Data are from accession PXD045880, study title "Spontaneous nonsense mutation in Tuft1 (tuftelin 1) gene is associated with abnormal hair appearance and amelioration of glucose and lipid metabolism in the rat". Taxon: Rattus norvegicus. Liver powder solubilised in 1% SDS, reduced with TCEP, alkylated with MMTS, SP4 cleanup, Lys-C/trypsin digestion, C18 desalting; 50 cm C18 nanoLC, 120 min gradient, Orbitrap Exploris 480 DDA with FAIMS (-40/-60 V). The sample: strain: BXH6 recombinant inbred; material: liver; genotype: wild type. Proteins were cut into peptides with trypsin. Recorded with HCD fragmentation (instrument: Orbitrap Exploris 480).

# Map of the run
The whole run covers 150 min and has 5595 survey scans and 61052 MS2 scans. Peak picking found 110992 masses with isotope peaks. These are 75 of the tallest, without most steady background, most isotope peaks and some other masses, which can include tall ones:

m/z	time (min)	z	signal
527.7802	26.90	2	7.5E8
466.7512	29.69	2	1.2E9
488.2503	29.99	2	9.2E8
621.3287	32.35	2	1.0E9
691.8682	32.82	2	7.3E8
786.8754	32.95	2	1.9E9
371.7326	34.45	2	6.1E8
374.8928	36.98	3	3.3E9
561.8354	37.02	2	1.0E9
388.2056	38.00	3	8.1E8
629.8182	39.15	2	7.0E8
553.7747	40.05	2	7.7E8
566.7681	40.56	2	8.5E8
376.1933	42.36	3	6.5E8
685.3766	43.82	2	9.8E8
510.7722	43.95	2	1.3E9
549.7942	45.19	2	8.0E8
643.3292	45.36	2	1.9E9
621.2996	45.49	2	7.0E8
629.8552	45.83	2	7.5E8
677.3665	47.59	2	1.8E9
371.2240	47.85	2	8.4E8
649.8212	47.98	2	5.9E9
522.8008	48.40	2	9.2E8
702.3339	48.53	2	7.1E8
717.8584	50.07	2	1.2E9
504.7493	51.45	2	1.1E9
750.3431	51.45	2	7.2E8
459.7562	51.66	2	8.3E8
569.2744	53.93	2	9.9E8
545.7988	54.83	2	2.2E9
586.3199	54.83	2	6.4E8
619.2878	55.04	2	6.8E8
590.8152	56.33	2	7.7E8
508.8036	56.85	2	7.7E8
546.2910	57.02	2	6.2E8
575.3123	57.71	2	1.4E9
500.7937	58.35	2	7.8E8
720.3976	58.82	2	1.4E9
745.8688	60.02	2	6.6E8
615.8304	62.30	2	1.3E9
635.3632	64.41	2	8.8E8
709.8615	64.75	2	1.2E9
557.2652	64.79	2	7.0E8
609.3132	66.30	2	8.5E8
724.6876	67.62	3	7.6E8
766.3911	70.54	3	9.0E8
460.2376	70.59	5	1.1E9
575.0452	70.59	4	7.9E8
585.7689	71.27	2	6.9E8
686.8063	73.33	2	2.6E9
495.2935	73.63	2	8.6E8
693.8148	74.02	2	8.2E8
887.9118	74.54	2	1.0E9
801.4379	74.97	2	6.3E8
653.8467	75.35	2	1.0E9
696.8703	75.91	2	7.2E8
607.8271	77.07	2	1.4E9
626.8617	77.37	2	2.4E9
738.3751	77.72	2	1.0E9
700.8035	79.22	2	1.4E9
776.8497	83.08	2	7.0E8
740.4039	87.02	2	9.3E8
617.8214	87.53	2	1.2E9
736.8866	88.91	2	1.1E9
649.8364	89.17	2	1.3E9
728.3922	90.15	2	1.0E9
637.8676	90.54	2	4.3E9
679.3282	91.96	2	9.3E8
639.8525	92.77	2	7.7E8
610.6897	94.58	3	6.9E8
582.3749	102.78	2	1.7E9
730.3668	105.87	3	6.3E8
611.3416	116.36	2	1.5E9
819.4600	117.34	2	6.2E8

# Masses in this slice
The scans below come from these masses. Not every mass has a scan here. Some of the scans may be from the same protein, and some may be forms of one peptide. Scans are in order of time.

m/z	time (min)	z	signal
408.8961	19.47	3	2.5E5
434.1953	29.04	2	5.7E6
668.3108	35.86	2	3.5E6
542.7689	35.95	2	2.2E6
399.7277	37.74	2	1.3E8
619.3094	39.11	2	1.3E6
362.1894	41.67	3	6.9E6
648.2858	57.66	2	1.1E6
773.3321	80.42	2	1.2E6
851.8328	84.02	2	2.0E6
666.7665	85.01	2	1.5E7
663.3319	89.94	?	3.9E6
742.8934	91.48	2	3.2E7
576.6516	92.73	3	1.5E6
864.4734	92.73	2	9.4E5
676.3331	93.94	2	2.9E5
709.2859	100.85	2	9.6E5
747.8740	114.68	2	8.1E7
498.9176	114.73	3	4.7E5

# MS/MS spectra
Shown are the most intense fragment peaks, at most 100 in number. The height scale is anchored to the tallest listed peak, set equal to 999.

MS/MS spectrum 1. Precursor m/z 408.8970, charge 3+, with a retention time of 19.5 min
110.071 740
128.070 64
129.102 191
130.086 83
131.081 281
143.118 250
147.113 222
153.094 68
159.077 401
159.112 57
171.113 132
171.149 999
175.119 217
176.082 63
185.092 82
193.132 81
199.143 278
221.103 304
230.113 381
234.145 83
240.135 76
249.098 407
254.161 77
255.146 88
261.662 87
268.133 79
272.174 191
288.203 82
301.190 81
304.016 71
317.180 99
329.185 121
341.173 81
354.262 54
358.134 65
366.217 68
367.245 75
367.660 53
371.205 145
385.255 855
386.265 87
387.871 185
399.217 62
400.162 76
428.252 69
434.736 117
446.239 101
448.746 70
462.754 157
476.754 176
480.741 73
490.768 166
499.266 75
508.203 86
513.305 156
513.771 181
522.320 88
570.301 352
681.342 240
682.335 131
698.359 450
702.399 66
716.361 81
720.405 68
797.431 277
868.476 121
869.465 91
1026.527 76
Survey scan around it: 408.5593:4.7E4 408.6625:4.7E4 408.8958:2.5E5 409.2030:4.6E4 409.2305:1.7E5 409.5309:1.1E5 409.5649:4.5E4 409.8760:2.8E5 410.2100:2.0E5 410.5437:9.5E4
Fragment annotation: 147.113 y1 +K | 234.145 y2 +S | 371.205 y3 +H | 499.266 y4 +Q | 570.301 y5 +A | 698.359 y6 +Q | 797.431 y7 +V | 399.217 y7^2+ | 868.476 y8 +A | 434.736 y8^2+ | 1026.527 y10 +SA | 513.771 y10^2+ | 199.143 b2 +VV | 428.252 b5 +SAA | 129.102 y1-H2O | 130.086 y1-NH3 | 341.173 y6-NH3^2+ | 171.149 a2 | 230.113 internal SAA | 329.185 internal VSAA | 110.071 imm. H
Suggested sequence: VVSAAVQAQHSK (almost certain)

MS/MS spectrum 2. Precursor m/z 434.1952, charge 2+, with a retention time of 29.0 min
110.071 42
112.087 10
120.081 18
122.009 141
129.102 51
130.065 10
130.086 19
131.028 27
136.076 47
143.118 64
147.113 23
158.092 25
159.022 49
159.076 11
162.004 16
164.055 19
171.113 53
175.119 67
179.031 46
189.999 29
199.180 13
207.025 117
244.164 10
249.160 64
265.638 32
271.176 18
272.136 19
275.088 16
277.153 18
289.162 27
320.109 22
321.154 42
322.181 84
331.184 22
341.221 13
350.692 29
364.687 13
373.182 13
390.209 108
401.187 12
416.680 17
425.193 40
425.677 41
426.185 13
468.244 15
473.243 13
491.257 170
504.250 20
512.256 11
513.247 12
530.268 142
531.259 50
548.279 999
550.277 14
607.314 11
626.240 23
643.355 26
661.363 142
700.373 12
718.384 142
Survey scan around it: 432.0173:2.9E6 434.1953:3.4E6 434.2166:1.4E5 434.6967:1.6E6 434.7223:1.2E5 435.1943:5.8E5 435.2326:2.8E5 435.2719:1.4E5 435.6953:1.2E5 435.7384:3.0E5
Fragment annotation: 175.119 y1 +R | 289.162 y2 +N | 390.209 y3 +T | 491.257 y4 +T | 548.279 y5 +G | 661.363 y6 +L | 331.184 y6^2+ | 718.384 y7 +G | 207.025 b2 +C(+45.99)G | 320.109 b3 +L | 158.092 y1-NH3 | 272.136 y2-NH3 | 373.182 y3-NH3 | 473.243 y4-H2O | 530.268 y5-H2O | 265.638 y5-H2O^2+ | 643.355 y6-H2O | 322.181 y6-H2O^2+ | 700.373 y7-H2O | 350.692 y7-H2O^2+ | 122.009 a1 | 179.031 a2 | 425.193 precursor-H2O^2+ | 425.677 precursor-NH3^2+ | 143.118 internal GL-CO | 159.076 internal GT | 171.113 internal GL | 112.087 imm. R-NH3
Suggested sequence: C(+45.99)GLGTTNR (almost certain)

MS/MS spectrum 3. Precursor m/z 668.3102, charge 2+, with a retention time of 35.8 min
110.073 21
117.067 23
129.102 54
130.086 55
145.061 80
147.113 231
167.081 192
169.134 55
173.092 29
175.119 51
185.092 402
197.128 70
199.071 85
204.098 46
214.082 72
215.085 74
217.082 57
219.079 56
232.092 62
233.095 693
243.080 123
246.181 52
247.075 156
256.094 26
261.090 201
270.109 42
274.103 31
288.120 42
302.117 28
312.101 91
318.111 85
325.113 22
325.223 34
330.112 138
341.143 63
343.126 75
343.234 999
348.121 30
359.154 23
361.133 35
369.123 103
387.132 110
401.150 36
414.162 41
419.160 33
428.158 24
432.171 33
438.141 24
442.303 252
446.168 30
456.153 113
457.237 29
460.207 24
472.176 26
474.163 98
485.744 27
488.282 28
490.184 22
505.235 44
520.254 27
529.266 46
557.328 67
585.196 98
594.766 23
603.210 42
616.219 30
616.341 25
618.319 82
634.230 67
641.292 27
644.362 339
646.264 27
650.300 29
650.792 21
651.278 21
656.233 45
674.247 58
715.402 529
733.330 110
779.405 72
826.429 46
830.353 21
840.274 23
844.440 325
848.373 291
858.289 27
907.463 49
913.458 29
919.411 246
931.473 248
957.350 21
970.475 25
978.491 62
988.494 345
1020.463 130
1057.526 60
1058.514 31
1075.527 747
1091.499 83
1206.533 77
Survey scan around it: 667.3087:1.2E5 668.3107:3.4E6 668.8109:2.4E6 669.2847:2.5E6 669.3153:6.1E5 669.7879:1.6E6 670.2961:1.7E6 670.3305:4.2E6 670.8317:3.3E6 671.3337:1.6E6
Fragment annotation: 147.113 y1 +K | 246.181 y2 +V | 343.234 y3 +P | 442.303 y4 +V | 557.328 y5 +D | 644.362 y6 +S | 715.402 y7 +A | 844.440 y8 +E | 931.473 y9 +S | 988.494 y10 +G | 1075.527 y11 +S | 261.090 b2 +EM | 348.121 b3 +S | 129.102 y1-H2O | 130.086 y1-NH3 | 325.223 y3-H2O | 826.429 y8-H2O | 913.458 y9-H2O | 457.237 y9-H2O^2+ | 970.475 y10-H2O | 485.744 y10-H2O^2+ | 529.266 y11-H2O^2+ | 243.080 b2-H2O | 330.112 b3-H2O | 387.132 b4-H2O | 474.163 b5-H2O | 603.210 b6-H2O | 674.247 b7-H2O | 233.095 a2 | 117.067 internal SG-CO | 145.061 internal SG | 169.134 internal VP-CO | 197.128 internal VP | 199.071 internal SE-H2O | 214.082 internal SGS-H2O | 217.082 internal SE | 219.079 internal MS | 232.092 internal SGS | 256.094 internal GSE-H2O | 270.109 internal SEA-H2O | 274.103 internal GSE | 288.120 internal SEA | 361.133 internal SGSE
Suggested sequence: EMSGSEASDVPVK (almost certain)

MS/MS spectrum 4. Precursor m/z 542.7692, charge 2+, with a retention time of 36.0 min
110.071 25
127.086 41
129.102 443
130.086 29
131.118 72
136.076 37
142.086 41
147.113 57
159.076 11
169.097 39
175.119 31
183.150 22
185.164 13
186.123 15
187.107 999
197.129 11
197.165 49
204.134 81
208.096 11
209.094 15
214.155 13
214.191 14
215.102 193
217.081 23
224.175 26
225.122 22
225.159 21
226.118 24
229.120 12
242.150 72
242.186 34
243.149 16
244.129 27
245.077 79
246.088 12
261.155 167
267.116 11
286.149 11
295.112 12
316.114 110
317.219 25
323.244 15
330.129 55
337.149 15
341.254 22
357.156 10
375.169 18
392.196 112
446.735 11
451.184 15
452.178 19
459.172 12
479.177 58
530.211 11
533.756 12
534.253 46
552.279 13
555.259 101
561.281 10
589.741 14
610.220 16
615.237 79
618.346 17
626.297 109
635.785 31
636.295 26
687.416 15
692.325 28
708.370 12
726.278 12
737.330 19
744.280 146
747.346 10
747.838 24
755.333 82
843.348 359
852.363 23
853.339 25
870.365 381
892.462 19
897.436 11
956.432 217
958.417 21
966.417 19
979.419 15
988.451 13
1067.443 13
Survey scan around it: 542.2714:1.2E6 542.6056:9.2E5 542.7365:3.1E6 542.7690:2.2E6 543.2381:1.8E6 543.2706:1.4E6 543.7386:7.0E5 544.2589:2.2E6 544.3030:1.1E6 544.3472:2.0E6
Fragment annotation: 175.119 y1 +R | 452.178 y3 +C(+45.99)Q | 615.237 y4 +Y | 744.280 y5 +E | 843.348 y6 +V | 956.432 y7 +L | 242.186 b2 +KL | 341.254 b3 +V | 286.149 y2-NH3 | 224.175 b2-H2O | 225.159 b2-NH3 | 323.244 b3-H2O | 214.191 a2 | 534.253 precursor-NH3^2+ | 136.076 imm. Y
Suggested sequence: KLVEYC(+45.99)QR (almost certain)

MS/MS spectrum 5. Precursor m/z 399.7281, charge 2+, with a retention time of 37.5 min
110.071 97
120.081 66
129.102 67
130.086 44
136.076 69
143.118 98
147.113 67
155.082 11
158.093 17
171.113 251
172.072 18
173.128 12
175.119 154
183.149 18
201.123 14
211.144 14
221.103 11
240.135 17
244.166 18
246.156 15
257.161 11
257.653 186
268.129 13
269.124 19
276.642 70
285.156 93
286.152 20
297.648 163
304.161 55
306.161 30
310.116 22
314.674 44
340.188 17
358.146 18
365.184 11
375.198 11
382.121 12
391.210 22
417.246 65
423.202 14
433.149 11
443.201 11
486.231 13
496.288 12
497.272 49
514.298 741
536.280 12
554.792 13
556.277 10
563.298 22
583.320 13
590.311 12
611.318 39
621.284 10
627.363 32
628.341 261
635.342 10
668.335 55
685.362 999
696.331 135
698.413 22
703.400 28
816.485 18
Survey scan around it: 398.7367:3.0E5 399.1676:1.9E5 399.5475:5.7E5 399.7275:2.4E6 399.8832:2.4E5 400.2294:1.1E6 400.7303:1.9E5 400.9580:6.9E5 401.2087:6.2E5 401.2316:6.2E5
Fragment annotation: 175.119 y1 +R | 304.161 y2 +E | 417.246 y3 +L | 514.298 y4 +P | 257.653 y4^2+ | 628.341 y5 +N | 314.674 y5^2+ | 685.362 y6 +G | 171.113 b2 +IG | 285.156 b3 +N | 158.093 y1-NH3 | 286.152 y2-H2O | 496.288 y4-H2O | 497.272 y4-NH3 | 611.318 y5-NH3 | 306.161 y5-NH3^2+ | 668.335 y6-NH3 | 268.129 b3-NH3 | 365.184 b4-NH3 | 143.118 a2 | 257.161 a3 | 391.210 precursor-NH3^2+ | 172.072 internal GN | 183.149 internal PL-CO | 211.144 internal PL | 269.124 internal GNP | 340.188 internal PLE
Suggested sequence: IGNPLER (almost certain)

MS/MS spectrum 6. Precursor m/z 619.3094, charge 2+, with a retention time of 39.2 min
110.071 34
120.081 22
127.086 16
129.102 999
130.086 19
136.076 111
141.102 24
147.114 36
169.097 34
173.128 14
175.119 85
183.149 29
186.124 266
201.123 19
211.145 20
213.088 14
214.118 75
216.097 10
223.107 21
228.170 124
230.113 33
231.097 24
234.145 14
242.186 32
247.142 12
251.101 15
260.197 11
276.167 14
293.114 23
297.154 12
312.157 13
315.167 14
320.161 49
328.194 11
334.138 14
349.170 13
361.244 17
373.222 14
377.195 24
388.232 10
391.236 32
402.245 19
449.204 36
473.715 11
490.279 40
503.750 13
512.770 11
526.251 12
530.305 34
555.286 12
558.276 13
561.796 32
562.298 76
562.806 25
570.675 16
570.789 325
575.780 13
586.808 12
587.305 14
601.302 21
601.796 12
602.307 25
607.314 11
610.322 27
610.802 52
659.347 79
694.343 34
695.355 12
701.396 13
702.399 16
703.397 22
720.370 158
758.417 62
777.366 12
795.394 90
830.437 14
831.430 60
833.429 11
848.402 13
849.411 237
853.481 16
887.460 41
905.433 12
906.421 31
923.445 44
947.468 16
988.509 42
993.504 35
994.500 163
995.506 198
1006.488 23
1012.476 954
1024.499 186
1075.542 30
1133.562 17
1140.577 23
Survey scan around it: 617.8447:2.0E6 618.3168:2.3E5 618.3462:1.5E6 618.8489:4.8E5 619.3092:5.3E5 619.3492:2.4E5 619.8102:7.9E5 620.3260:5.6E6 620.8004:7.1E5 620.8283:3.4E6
Fragment annotation: 147.114 y1 +K | 260.197 y2 +L | 361.244 y3 +T | 607.314 y5 +MD | 694.343 y6 +S | 795.394 y7 +T | 923.445 y8 +Q | 1024.499 y9 +T | 214.118 b2 +NV | 315.167 b3 +T | 129.102 y1-H2O | 130.086 y1-NH3 | 242.186 y2-H2O | 905.433 y8-H2O | 906.421 y8-NH3 | 1006.488 y9-H2O | 503.750 y9-H2O^2+ | 297.154 b3-H2O | 186.124 a2 | 610.802 precursor-NH3^2+
Suggested sequence: NVTQTSMDTLK (almost certain)

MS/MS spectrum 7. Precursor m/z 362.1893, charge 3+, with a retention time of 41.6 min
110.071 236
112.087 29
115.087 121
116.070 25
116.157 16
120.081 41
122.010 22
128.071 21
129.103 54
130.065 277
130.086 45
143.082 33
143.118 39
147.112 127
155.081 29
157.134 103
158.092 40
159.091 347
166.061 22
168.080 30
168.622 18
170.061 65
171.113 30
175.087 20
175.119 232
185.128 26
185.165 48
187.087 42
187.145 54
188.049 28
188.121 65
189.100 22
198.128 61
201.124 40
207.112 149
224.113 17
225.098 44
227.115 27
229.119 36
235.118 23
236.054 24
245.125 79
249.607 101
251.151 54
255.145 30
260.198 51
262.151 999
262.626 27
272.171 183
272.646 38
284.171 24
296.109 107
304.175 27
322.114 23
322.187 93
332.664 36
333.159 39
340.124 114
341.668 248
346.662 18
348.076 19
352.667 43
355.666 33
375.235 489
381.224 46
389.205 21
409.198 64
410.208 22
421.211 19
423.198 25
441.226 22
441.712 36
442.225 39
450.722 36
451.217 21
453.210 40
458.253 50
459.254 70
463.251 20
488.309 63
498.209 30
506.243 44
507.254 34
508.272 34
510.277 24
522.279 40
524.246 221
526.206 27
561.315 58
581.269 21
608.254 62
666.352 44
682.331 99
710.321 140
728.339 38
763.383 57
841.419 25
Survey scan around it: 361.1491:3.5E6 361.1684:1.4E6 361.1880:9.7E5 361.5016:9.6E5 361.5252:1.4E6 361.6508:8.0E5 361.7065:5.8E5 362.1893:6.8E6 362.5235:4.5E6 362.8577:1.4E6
Fragment annotation: 175.119 y1 +R | 262.151 y2 +S | 375.235 y3 +L | 188.121 y3^2+ | 561.315 y4 +W | 450.722 y7^2+ +HSD | 185.128 b2 +AL | 322.187 b3 +H | 524.246 b5 +SD | 262.626 b5^2+ | 710.321 b6 +W | 355.666 b6^2+ | 158.092 y1-NH3 | 245.125 y2-NH3 | 272.646 y4-NH3^2+ | 441.712 y7-H2O^2+ | 304.175 b3-H2O | 346.662 b6-H2O^2+ | 157.134 a2 | 682.331 a6 | 201.124 internal LS | 225.098 internal HS | 251.151 internal LH | 322.114 internal HSD-H2O | 340.124 internal HSD | 453.210 internal LHSD | 526.206 internal HSDW | 110.071 imm. H | 112.087 imm. R-NH3 | 159.091 imm. W
Suggested sequence: ALHSDWLSR (almost certain)

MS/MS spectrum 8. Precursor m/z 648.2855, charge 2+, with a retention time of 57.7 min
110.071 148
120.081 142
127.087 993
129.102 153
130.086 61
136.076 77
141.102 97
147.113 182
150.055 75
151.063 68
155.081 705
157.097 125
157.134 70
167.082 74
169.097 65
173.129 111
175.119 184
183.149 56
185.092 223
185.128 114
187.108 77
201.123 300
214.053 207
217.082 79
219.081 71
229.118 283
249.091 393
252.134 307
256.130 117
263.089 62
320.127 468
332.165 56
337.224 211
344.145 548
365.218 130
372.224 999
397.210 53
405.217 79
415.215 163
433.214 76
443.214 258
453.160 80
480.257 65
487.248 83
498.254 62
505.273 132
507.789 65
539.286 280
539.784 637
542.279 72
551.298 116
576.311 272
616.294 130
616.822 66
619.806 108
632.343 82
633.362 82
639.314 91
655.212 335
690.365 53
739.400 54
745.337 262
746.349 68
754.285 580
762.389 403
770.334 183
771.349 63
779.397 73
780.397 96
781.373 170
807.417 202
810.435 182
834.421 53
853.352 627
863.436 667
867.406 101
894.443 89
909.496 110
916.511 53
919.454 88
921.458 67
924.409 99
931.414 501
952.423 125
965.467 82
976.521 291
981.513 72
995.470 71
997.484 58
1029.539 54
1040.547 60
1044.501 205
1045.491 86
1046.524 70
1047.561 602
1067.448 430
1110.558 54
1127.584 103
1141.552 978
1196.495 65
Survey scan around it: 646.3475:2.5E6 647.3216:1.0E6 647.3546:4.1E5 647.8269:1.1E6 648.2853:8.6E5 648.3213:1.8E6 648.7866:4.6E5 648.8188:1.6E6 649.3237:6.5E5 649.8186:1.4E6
Fragment annotation: 175.119 y1 +R | 453.160 y3 +EC(+45.99) | 655.212 y5 +SD | 754.285 y6 +V | 853.352 y7 +V | 952.423 y8 +V | 1067.448 y9 +D | 1196.495 y10 +E | 229.118 b2 +VE | 344.145 b3 +D | 443.214 b4 +V | 542.279 b5 +V | 201.123 a2
Suggested sequence: VEDVVVSDEC(+45.99)R (almost certain)
Likely co-fragmented peptide: GPPLWEEDPGAK, charge 2, m/z 648.31; its peaks: 147.113 y1 | 155.081 b2 | 252.134 b3 | 365.218 b4 | 372.224 y4 | 487.248 y5 | 551.298 b5 | 616.294 y6 | 745.337 y7 | 924.409 b8 | 931.414 y8 | 1044.501 y9 | 1141.552 y10

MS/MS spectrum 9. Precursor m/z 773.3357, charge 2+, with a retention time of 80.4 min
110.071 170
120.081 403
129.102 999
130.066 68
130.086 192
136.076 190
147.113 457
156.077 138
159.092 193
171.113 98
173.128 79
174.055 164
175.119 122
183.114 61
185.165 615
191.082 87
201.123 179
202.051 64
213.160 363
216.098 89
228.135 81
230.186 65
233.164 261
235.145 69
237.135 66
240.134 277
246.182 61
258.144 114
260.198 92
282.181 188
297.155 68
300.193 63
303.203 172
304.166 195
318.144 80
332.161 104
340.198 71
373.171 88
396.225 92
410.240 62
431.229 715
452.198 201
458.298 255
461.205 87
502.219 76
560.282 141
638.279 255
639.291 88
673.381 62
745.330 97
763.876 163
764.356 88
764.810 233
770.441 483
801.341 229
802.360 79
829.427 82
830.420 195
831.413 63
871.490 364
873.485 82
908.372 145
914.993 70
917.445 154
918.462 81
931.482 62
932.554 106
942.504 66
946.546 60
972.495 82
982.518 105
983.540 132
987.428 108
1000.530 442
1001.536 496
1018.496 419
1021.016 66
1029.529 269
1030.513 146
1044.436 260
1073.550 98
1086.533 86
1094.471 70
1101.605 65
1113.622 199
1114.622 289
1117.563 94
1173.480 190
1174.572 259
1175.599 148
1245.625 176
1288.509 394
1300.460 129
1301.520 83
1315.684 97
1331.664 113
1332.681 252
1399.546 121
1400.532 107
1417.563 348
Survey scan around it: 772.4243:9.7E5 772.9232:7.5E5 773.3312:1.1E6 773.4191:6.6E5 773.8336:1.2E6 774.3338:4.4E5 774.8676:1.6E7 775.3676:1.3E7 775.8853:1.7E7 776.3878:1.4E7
Fragment annotation: 147.113 y1 +K | 246.182 y2 +V | 303.203 y3 +G | 452.198 y4 +C(+45.99) | 638.279 y5 +W | 801.341 y6 +Y | 987.428 y7 +W | 1044.436 y8 +G | 1173.480 y9 +E | 1288.509 y10 +D | 1417.563 y11 +E | 258.144 b2 +KE | 373.171 b3 +D | 502.219 b4 +E | 745.330 b6 +GW | 908.372 b7 +Y | 1094.471 b8 +W | 1300.460 b10 +C(+45.99)G | 1399.546 b11 +V | 129.102 y1-H2O | 130.086 y1-NH3 | 1400.532 y11-NH3 | 240.134 b2-H2O | 764.810 precursor-NH3^2+ | 136.076 imm. Y | 159.092 imm. W
Suggested sequence: KEDEGWYWC(+45.99)GVK (almost certain)

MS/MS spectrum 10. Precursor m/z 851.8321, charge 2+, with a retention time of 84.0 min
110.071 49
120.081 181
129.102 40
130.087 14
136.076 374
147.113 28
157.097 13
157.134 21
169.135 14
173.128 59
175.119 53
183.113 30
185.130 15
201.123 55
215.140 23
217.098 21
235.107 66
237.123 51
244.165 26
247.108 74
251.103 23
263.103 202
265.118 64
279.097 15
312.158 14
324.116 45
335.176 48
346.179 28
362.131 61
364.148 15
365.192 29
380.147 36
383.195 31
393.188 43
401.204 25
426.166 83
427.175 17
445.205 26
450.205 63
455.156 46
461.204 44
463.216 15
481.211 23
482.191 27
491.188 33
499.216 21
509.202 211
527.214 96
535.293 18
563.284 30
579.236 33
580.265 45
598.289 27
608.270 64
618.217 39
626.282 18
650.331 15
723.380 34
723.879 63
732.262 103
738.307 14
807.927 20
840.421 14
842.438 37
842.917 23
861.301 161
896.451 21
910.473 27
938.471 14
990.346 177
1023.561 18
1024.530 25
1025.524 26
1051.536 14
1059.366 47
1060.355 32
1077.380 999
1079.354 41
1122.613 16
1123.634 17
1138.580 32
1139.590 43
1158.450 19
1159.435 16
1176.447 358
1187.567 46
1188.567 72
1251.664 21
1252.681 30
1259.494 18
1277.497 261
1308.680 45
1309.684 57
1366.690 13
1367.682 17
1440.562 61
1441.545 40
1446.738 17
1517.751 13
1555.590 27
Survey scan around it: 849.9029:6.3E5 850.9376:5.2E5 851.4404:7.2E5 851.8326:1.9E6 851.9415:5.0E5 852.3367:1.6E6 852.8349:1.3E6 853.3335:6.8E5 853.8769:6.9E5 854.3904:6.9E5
Fragment annotation: 175.119 y1 +R | 324.116 y2 +C(+45.99) | 455.156 y3 +M | 618.217 y4 +Y | 732.262 y5 +N | 861.301 y6 +E | 990.346 y7 +E | 1077.380 y8 +S | 1176.447 y9 +V | 1277.497 y10 +T | 1440.562 y11 +Y | 1555.590 y12 +D | 263.103 b2 +FD | 426.166 b3 +Y | 527.214 b4 +T | 626.282 b5 +V | 1059.366 y8-H2O | 1060.355 y8-NH3 | 1259.494 y10-H2O | 509.202 b4-H2O | 608.270 b5-H2O | 235.107 a2 | 499.216 a4 | 598.289 a5 | 173.128 internal TV-CO | 183.113 internal TV-H2O | 201.123 internal TV | 237.123 internal YT-CO | 247.108 internal YT-H2O | 251.103 internal DY-CO | 265.118 internal YT | 279.097 internal DY | 380.147 internal DYT | 120.081 imm. F | 136.076 imm. Y
Suggested sequence: FDYTVSEENYMC(+45.99)R (almost certain)

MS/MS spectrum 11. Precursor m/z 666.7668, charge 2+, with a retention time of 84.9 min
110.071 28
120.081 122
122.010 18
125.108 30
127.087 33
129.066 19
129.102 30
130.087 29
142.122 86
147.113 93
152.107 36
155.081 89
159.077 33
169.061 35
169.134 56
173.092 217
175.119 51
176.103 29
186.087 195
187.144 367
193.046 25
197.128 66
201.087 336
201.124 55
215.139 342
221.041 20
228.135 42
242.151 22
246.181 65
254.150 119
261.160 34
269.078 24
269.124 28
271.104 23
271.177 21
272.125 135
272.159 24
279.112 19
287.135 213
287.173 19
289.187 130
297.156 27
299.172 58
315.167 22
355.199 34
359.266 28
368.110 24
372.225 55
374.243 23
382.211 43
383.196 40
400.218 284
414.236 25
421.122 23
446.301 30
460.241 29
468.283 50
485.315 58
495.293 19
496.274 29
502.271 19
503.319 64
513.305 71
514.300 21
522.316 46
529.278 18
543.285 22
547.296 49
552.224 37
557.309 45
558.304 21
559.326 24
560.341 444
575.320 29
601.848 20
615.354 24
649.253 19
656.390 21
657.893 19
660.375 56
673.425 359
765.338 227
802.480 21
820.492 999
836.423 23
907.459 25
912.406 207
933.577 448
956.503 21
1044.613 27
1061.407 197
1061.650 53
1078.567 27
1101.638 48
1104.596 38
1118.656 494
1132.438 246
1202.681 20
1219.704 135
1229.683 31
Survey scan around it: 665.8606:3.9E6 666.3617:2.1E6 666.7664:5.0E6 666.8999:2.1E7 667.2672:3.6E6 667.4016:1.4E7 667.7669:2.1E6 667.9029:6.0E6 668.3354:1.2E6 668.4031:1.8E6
Fragment annotation: 175.119 y1 +R | 552.224 y4 +C(+45.99)VE | 765.338 y6 +VN | 912.406 y7 +F | 1061.407 y8 +C(+45.99) | 1132.438 y9 +A | 201.087 b2 +AE | 272.125 b3 +A | 421.122 b4 +C(+45.99) | 287.135 y2-NH3 | 649.253 b6-H2O | 173.092 a2 | 368.110 internal AC(+45.99)F | 120.081 imm. F
Suggested sequence: AEAC(+45.99)FVNC(+45.99)VER (almost certain)

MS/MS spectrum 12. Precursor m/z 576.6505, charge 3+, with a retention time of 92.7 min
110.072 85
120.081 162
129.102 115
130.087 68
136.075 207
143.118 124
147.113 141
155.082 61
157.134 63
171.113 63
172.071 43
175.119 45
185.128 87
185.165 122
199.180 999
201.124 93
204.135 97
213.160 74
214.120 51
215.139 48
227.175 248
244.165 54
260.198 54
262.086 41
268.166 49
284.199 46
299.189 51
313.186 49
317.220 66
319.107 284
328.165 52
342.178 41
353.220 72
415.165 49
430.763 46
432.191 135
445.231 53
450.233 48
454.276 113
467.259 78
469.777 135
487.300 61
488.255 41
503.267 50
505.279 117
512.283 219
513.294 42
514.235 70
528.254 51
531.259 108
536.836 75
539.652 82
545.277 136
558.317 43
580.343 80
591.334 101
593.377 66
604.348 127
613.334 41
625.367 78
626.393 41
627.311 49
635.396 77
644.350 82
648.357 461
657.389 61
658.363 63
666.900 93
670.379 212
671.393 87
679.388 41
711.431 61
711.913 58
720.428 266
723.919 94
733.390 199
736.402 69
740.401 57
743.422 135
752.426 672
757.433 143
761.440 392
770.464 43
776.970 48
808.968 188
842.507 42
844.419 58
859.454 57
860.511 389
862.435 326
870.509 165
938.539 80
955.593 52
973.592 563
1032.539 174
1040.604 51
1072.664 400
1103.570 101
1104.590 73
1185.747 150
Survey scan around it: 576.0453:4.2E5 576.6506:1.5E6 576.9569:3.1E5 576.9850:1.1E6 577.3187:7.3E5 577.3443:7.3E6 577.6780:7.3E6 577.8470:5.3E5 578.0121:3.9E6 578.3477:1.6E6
Fragment annotation: 147.113 y1 +K | 260.198 y2 +I | 505.279 y4 +NM | 604.348 y5 +V | 733.390 y6 +E | 862.435 y7 +E | 488.255 y8^2+ +I | 1032.539 y9 +G | 1103.570 y10 +A | 185.128 b2 +LA | 284.199 b3 +V | 512.283 b5 +NN | 625.367 b6 +I | 129.102 y1-H2O | 130.087 y1-NH3 | 844.419 y7-H2O | 736.402 b8-NH3 | 157.134 a2
Suggested sequence: LAVNNIAGIEEVNMIK (almost certain)
Likely co-fragmented peptide: LLGNM(+15.99)IVIVLGHHLGK, charge 3, m/z 577.34; its peaks: 204.135 y2 | 227.175 b2 | 317.220 y3 | 454.276 y4 | 545.277 b5 | 591.334 y5 | 648.357 y6 | 658.363 b6 | 761.440 y7 | 860.511 y8 | 870.509 b8 | 973.592 y9 | 1072.664 y10 | 1185.747 y11

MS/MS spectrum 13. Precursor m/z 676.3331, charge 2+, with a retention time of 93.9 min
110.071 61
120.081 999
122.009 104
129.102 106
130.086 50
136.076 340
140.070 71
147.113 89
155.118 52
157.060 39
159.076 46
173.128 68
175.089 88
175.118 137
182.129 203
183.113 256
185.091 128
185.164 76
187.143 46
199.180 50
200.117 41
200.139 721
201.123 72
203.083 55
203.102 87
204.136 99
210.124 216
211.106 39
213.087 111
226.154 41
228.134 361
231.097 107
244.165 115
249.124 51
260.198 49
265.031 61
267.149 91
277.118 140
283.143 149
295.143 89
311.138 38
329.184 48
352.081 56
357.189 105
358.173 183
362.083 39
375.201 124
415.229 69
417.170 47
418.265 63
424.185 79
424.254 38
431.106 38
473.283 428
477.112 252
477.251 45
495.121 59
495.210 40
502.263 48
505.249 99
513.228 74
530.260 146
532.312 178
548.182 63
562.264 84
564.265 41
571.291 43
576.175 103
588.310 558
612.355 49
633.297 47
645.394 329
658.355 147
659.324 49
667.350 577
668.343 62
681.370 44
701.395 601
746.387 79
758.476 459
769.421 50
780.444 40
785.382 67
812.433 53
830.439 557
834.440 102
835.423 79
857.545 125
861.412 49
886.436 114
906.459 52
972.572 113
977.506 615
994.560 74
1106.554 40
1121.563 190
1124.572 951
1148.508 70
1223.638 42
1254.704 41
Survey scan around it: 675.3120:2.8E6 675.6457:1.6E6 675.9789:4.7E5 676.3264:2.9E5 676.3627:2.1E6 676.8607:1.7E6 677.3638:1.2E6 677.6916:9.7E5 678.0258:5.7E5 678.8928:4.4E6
Fragment annotation: 147.113 y1 +K | 204.136 y2 +G | 418.265 y4 +TL | 532.312 y5 +N | 645.394 y6 +I | 758.476 y7 +I | 857.545 y8 +V | 972.572 y9 +D | 1121.563 y10 +C(+45.99) | 231.097 b2 +ET | 495.121 b4 +C(+45.99)D | 129.102 y1-H2O | 130.086 y1-NH3 | 213.087 b2-H2O | 362.083 b3-H2O | 477.112 b4-H2O | 576.175 b5-H2O | 203.102 a2
Suggested sequence: ETC(+45.99)DVIINTLGK (almost certain)

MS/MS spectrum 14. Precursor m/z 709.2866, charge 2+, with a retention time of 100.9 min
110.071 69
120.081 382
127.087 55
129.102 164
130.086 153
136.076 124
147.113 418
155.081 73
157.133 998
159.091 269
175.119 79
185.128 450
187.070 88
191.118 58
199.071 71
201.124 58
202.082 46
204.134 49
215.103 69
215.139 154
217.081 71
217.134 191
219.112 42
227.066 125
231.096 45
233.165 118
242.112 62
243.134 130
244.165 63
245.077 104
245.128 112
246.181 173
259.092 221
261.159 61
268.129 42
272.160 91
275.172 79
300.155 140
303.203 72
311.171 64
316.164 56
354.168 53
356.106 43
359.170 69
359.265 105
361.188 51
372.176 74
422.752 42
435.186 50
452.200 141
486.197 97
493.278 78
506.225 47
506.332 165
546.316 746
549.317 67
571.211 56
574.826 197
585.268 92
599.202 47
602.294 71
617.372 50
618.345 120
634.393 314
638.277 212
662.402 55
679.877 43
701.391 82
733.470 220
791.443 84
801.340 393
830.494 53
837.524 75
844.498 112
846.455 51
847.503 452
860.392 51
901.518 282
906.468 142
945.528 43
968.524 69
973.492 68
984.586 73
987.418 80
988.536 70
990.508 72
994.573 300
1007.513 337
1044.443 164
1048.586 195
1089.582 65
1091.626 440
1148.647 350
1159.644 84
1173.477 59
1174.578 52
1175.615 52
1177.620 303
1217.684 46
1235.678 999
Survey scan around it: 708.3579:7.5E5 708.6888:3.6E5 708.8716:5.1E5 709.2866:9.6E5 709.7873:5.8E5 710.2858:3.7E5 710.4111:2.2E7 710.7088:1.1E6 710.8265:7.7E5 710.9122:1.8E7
Against scan 9, the neutral mass is about 128.10 Da lighter. The peaks in common include scan 9's y2, y3, y4, y5, y6, y7, y8 and y9. Shifted by that mass: that scan's b3 to 245.077 (b2 here).
Fragment annotation: 147.113 y1 +K | 246.181 y2 +V | 303.203 y3 +G | 452.200 y4 +C(+45.99) | 638.277 y5 +W | 801.340 y6 +Y | 987.418 y7 +W | 1044.443 y8 +G | 1173.477 y9 +E | 245.077 b2 +ED | 129.102 y1-H2O | 130.086 y1-NH3 | 227.066 b2-H2O | 356.106 b3-H2O | 599.202 b5-H2O | 217.081 a2 | 136.076 imm. Y | 159.091 imm. W
Suggested sequence: EDEGWYWC(+45.99)GVK (almost certain)

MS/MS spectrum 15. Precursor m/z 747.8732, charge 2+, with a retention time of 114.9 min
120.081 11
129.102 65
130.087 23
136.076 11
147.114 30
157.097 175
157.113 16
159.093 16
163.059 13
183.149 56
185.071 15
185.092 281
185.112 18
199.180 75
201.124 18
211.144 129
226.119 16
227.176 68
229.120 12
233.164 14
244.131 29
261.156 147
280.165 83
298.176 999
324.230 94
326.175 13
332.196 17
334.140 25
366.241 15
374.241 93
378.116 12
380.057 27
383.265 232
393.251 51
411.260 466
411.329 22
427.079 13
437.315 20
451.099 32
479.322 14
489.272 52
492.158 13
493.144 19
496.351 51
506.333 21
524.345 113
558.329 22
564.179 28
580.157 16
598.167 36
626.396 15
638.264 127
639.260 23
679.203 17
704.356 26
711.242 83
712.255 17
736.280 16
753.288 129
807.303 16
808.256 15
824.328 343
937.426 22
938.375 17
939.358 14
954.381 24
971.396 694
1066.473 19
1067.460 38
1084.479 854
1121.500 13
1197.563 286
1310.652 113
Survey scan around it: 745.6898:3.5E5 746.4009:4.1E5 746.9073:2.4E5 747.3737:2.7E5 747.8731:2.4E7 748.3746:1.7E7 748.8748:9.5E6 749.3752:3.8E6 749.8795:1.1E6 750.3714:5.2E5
Fragment annotation: 147.114 y1 +K | 261.156 y2 +N | 374.241 y3 +L | 489.272 y4 +D | 638.264 y5 +C(+45.99) | 753.288 y6 +D | 824.328 y7 +A | 971.396 y8 +F | 1084.479 y9 +I | 1197.563 y10 +I | 1310.652 y11 +L | 704.356 y12^2+ +P | 185.092 b2 +SP | 298.176 b3 +L | 411.260 b4 +I | 524.345 b5 +I | 1121.500 b10 | 129.102 y1-H2O | 130.087 y1-NH3 | 244.131 y2-NH3 | 807.303 y7-NH3 | 954.381 y8-NH3 | 1066.473 y9-H2O | 1067.460 y9-NH3 | 280.165 b3-H2O | 393.251 b4-H2O | 506.333 b5-H2O | 157.097 a2 | 383.265 a4 | 496.351 a5 | 183.149 internal PL-CO | 199.180 internal LI-CO | 201.124 internal DL-CO | 211.144 internal PL | 227.176 internal LI | 229.120 internal DL | 324.230 internal PLI | 332.196 internal IFA | 334.140 internal FAD | 378.116 internal C(+45.99)DL | 380.057 internal DC(+45.99)D | 437.315 internal PLII | 451.099 internal ADC(+45.99)D | 492.158 internal C(+45.99)DLN | 493.144 internal DC(+45.99)DL | 120.081 imm. F
Suggested sequence: SPLIIFADC(+45.99)DLNK (almost certain)

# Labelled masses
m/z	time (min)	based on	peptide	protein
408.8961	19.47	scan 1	VVSAAVQAQHSK	Rab3gap2
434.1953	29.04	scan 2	C(+45.99)GLGTTNR	Pigr
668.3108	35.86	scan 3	EMSGSEASDVPVK	C4
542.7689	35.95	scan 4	KLVEYC(+45.99)QR	Aldh1l1
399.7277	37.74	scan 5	IGNPLER	Aldh1l1
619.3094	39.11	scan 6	NVTQTSMDTLK	Rab3gap2
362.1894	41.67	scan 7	ALHSDWLSR	Aga
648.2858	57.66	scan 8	VEDVVVSDEC(+45.99)R	Gnpnat1
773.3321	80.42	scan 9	KEDEGWYWC(+45.99)GVK	Pigr
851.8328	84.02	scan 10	FDYTVSEENYMC(+45.99)R	Gnpnat1
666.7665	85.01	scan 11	AEAC(+45.99)FVNC(+45.99)VER	Timm8a
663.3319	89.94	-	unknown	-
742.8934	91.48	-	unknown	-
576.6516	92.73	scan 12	LAVNNIAGIEEVNMIK	Btf3l4
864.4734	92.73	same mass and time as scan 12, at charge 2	LAVNNIAGIEEVNMIK	Btf3l4
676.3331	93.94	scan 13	ETC(+45.99)DVIINTLGK	Pigr
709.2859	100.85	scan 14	EDEGWYWC(+45.99)GVK	Pigr
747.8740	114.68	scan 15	SPLIIFADC(+45.99)DLNK	Aldh1l1
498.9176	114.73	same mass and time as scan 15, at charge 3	SPLIIFADC(+45.99)DLNK	Aldh1l1

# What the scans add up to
- Scans 1 and 6: 2 peptides of Rab3 GTPase-activating protein non-catalytic subunit (Rab3gap2, Q5U1Z0). These scans cover residues 609-619 and 1218-1229 of its 1386 residues.
- Scans 2, 9, 13 and 14: 4 peptides of Polymeric immunoglobulin receptor (Pigr, P15083). These scans cover residues 110-117, 276-287 and 538-549 of its 769 residues.
- Scans 4, 5 and 15: 3 peptides of Cytosolic 10-formyltetrahydrofolate dehydrogenase (Aldh1l1, P28037). These scans cover residues 678-690, 736-742 and 757-764 of its 902 residues.
- Scans 8 and 10: 2 peptides of Glucosamine 6-phosphate N-acetyltransferase (Gnpnat1, A6KDZ8). These scans cover residues 119-129 and 168-180 of its 184 residues.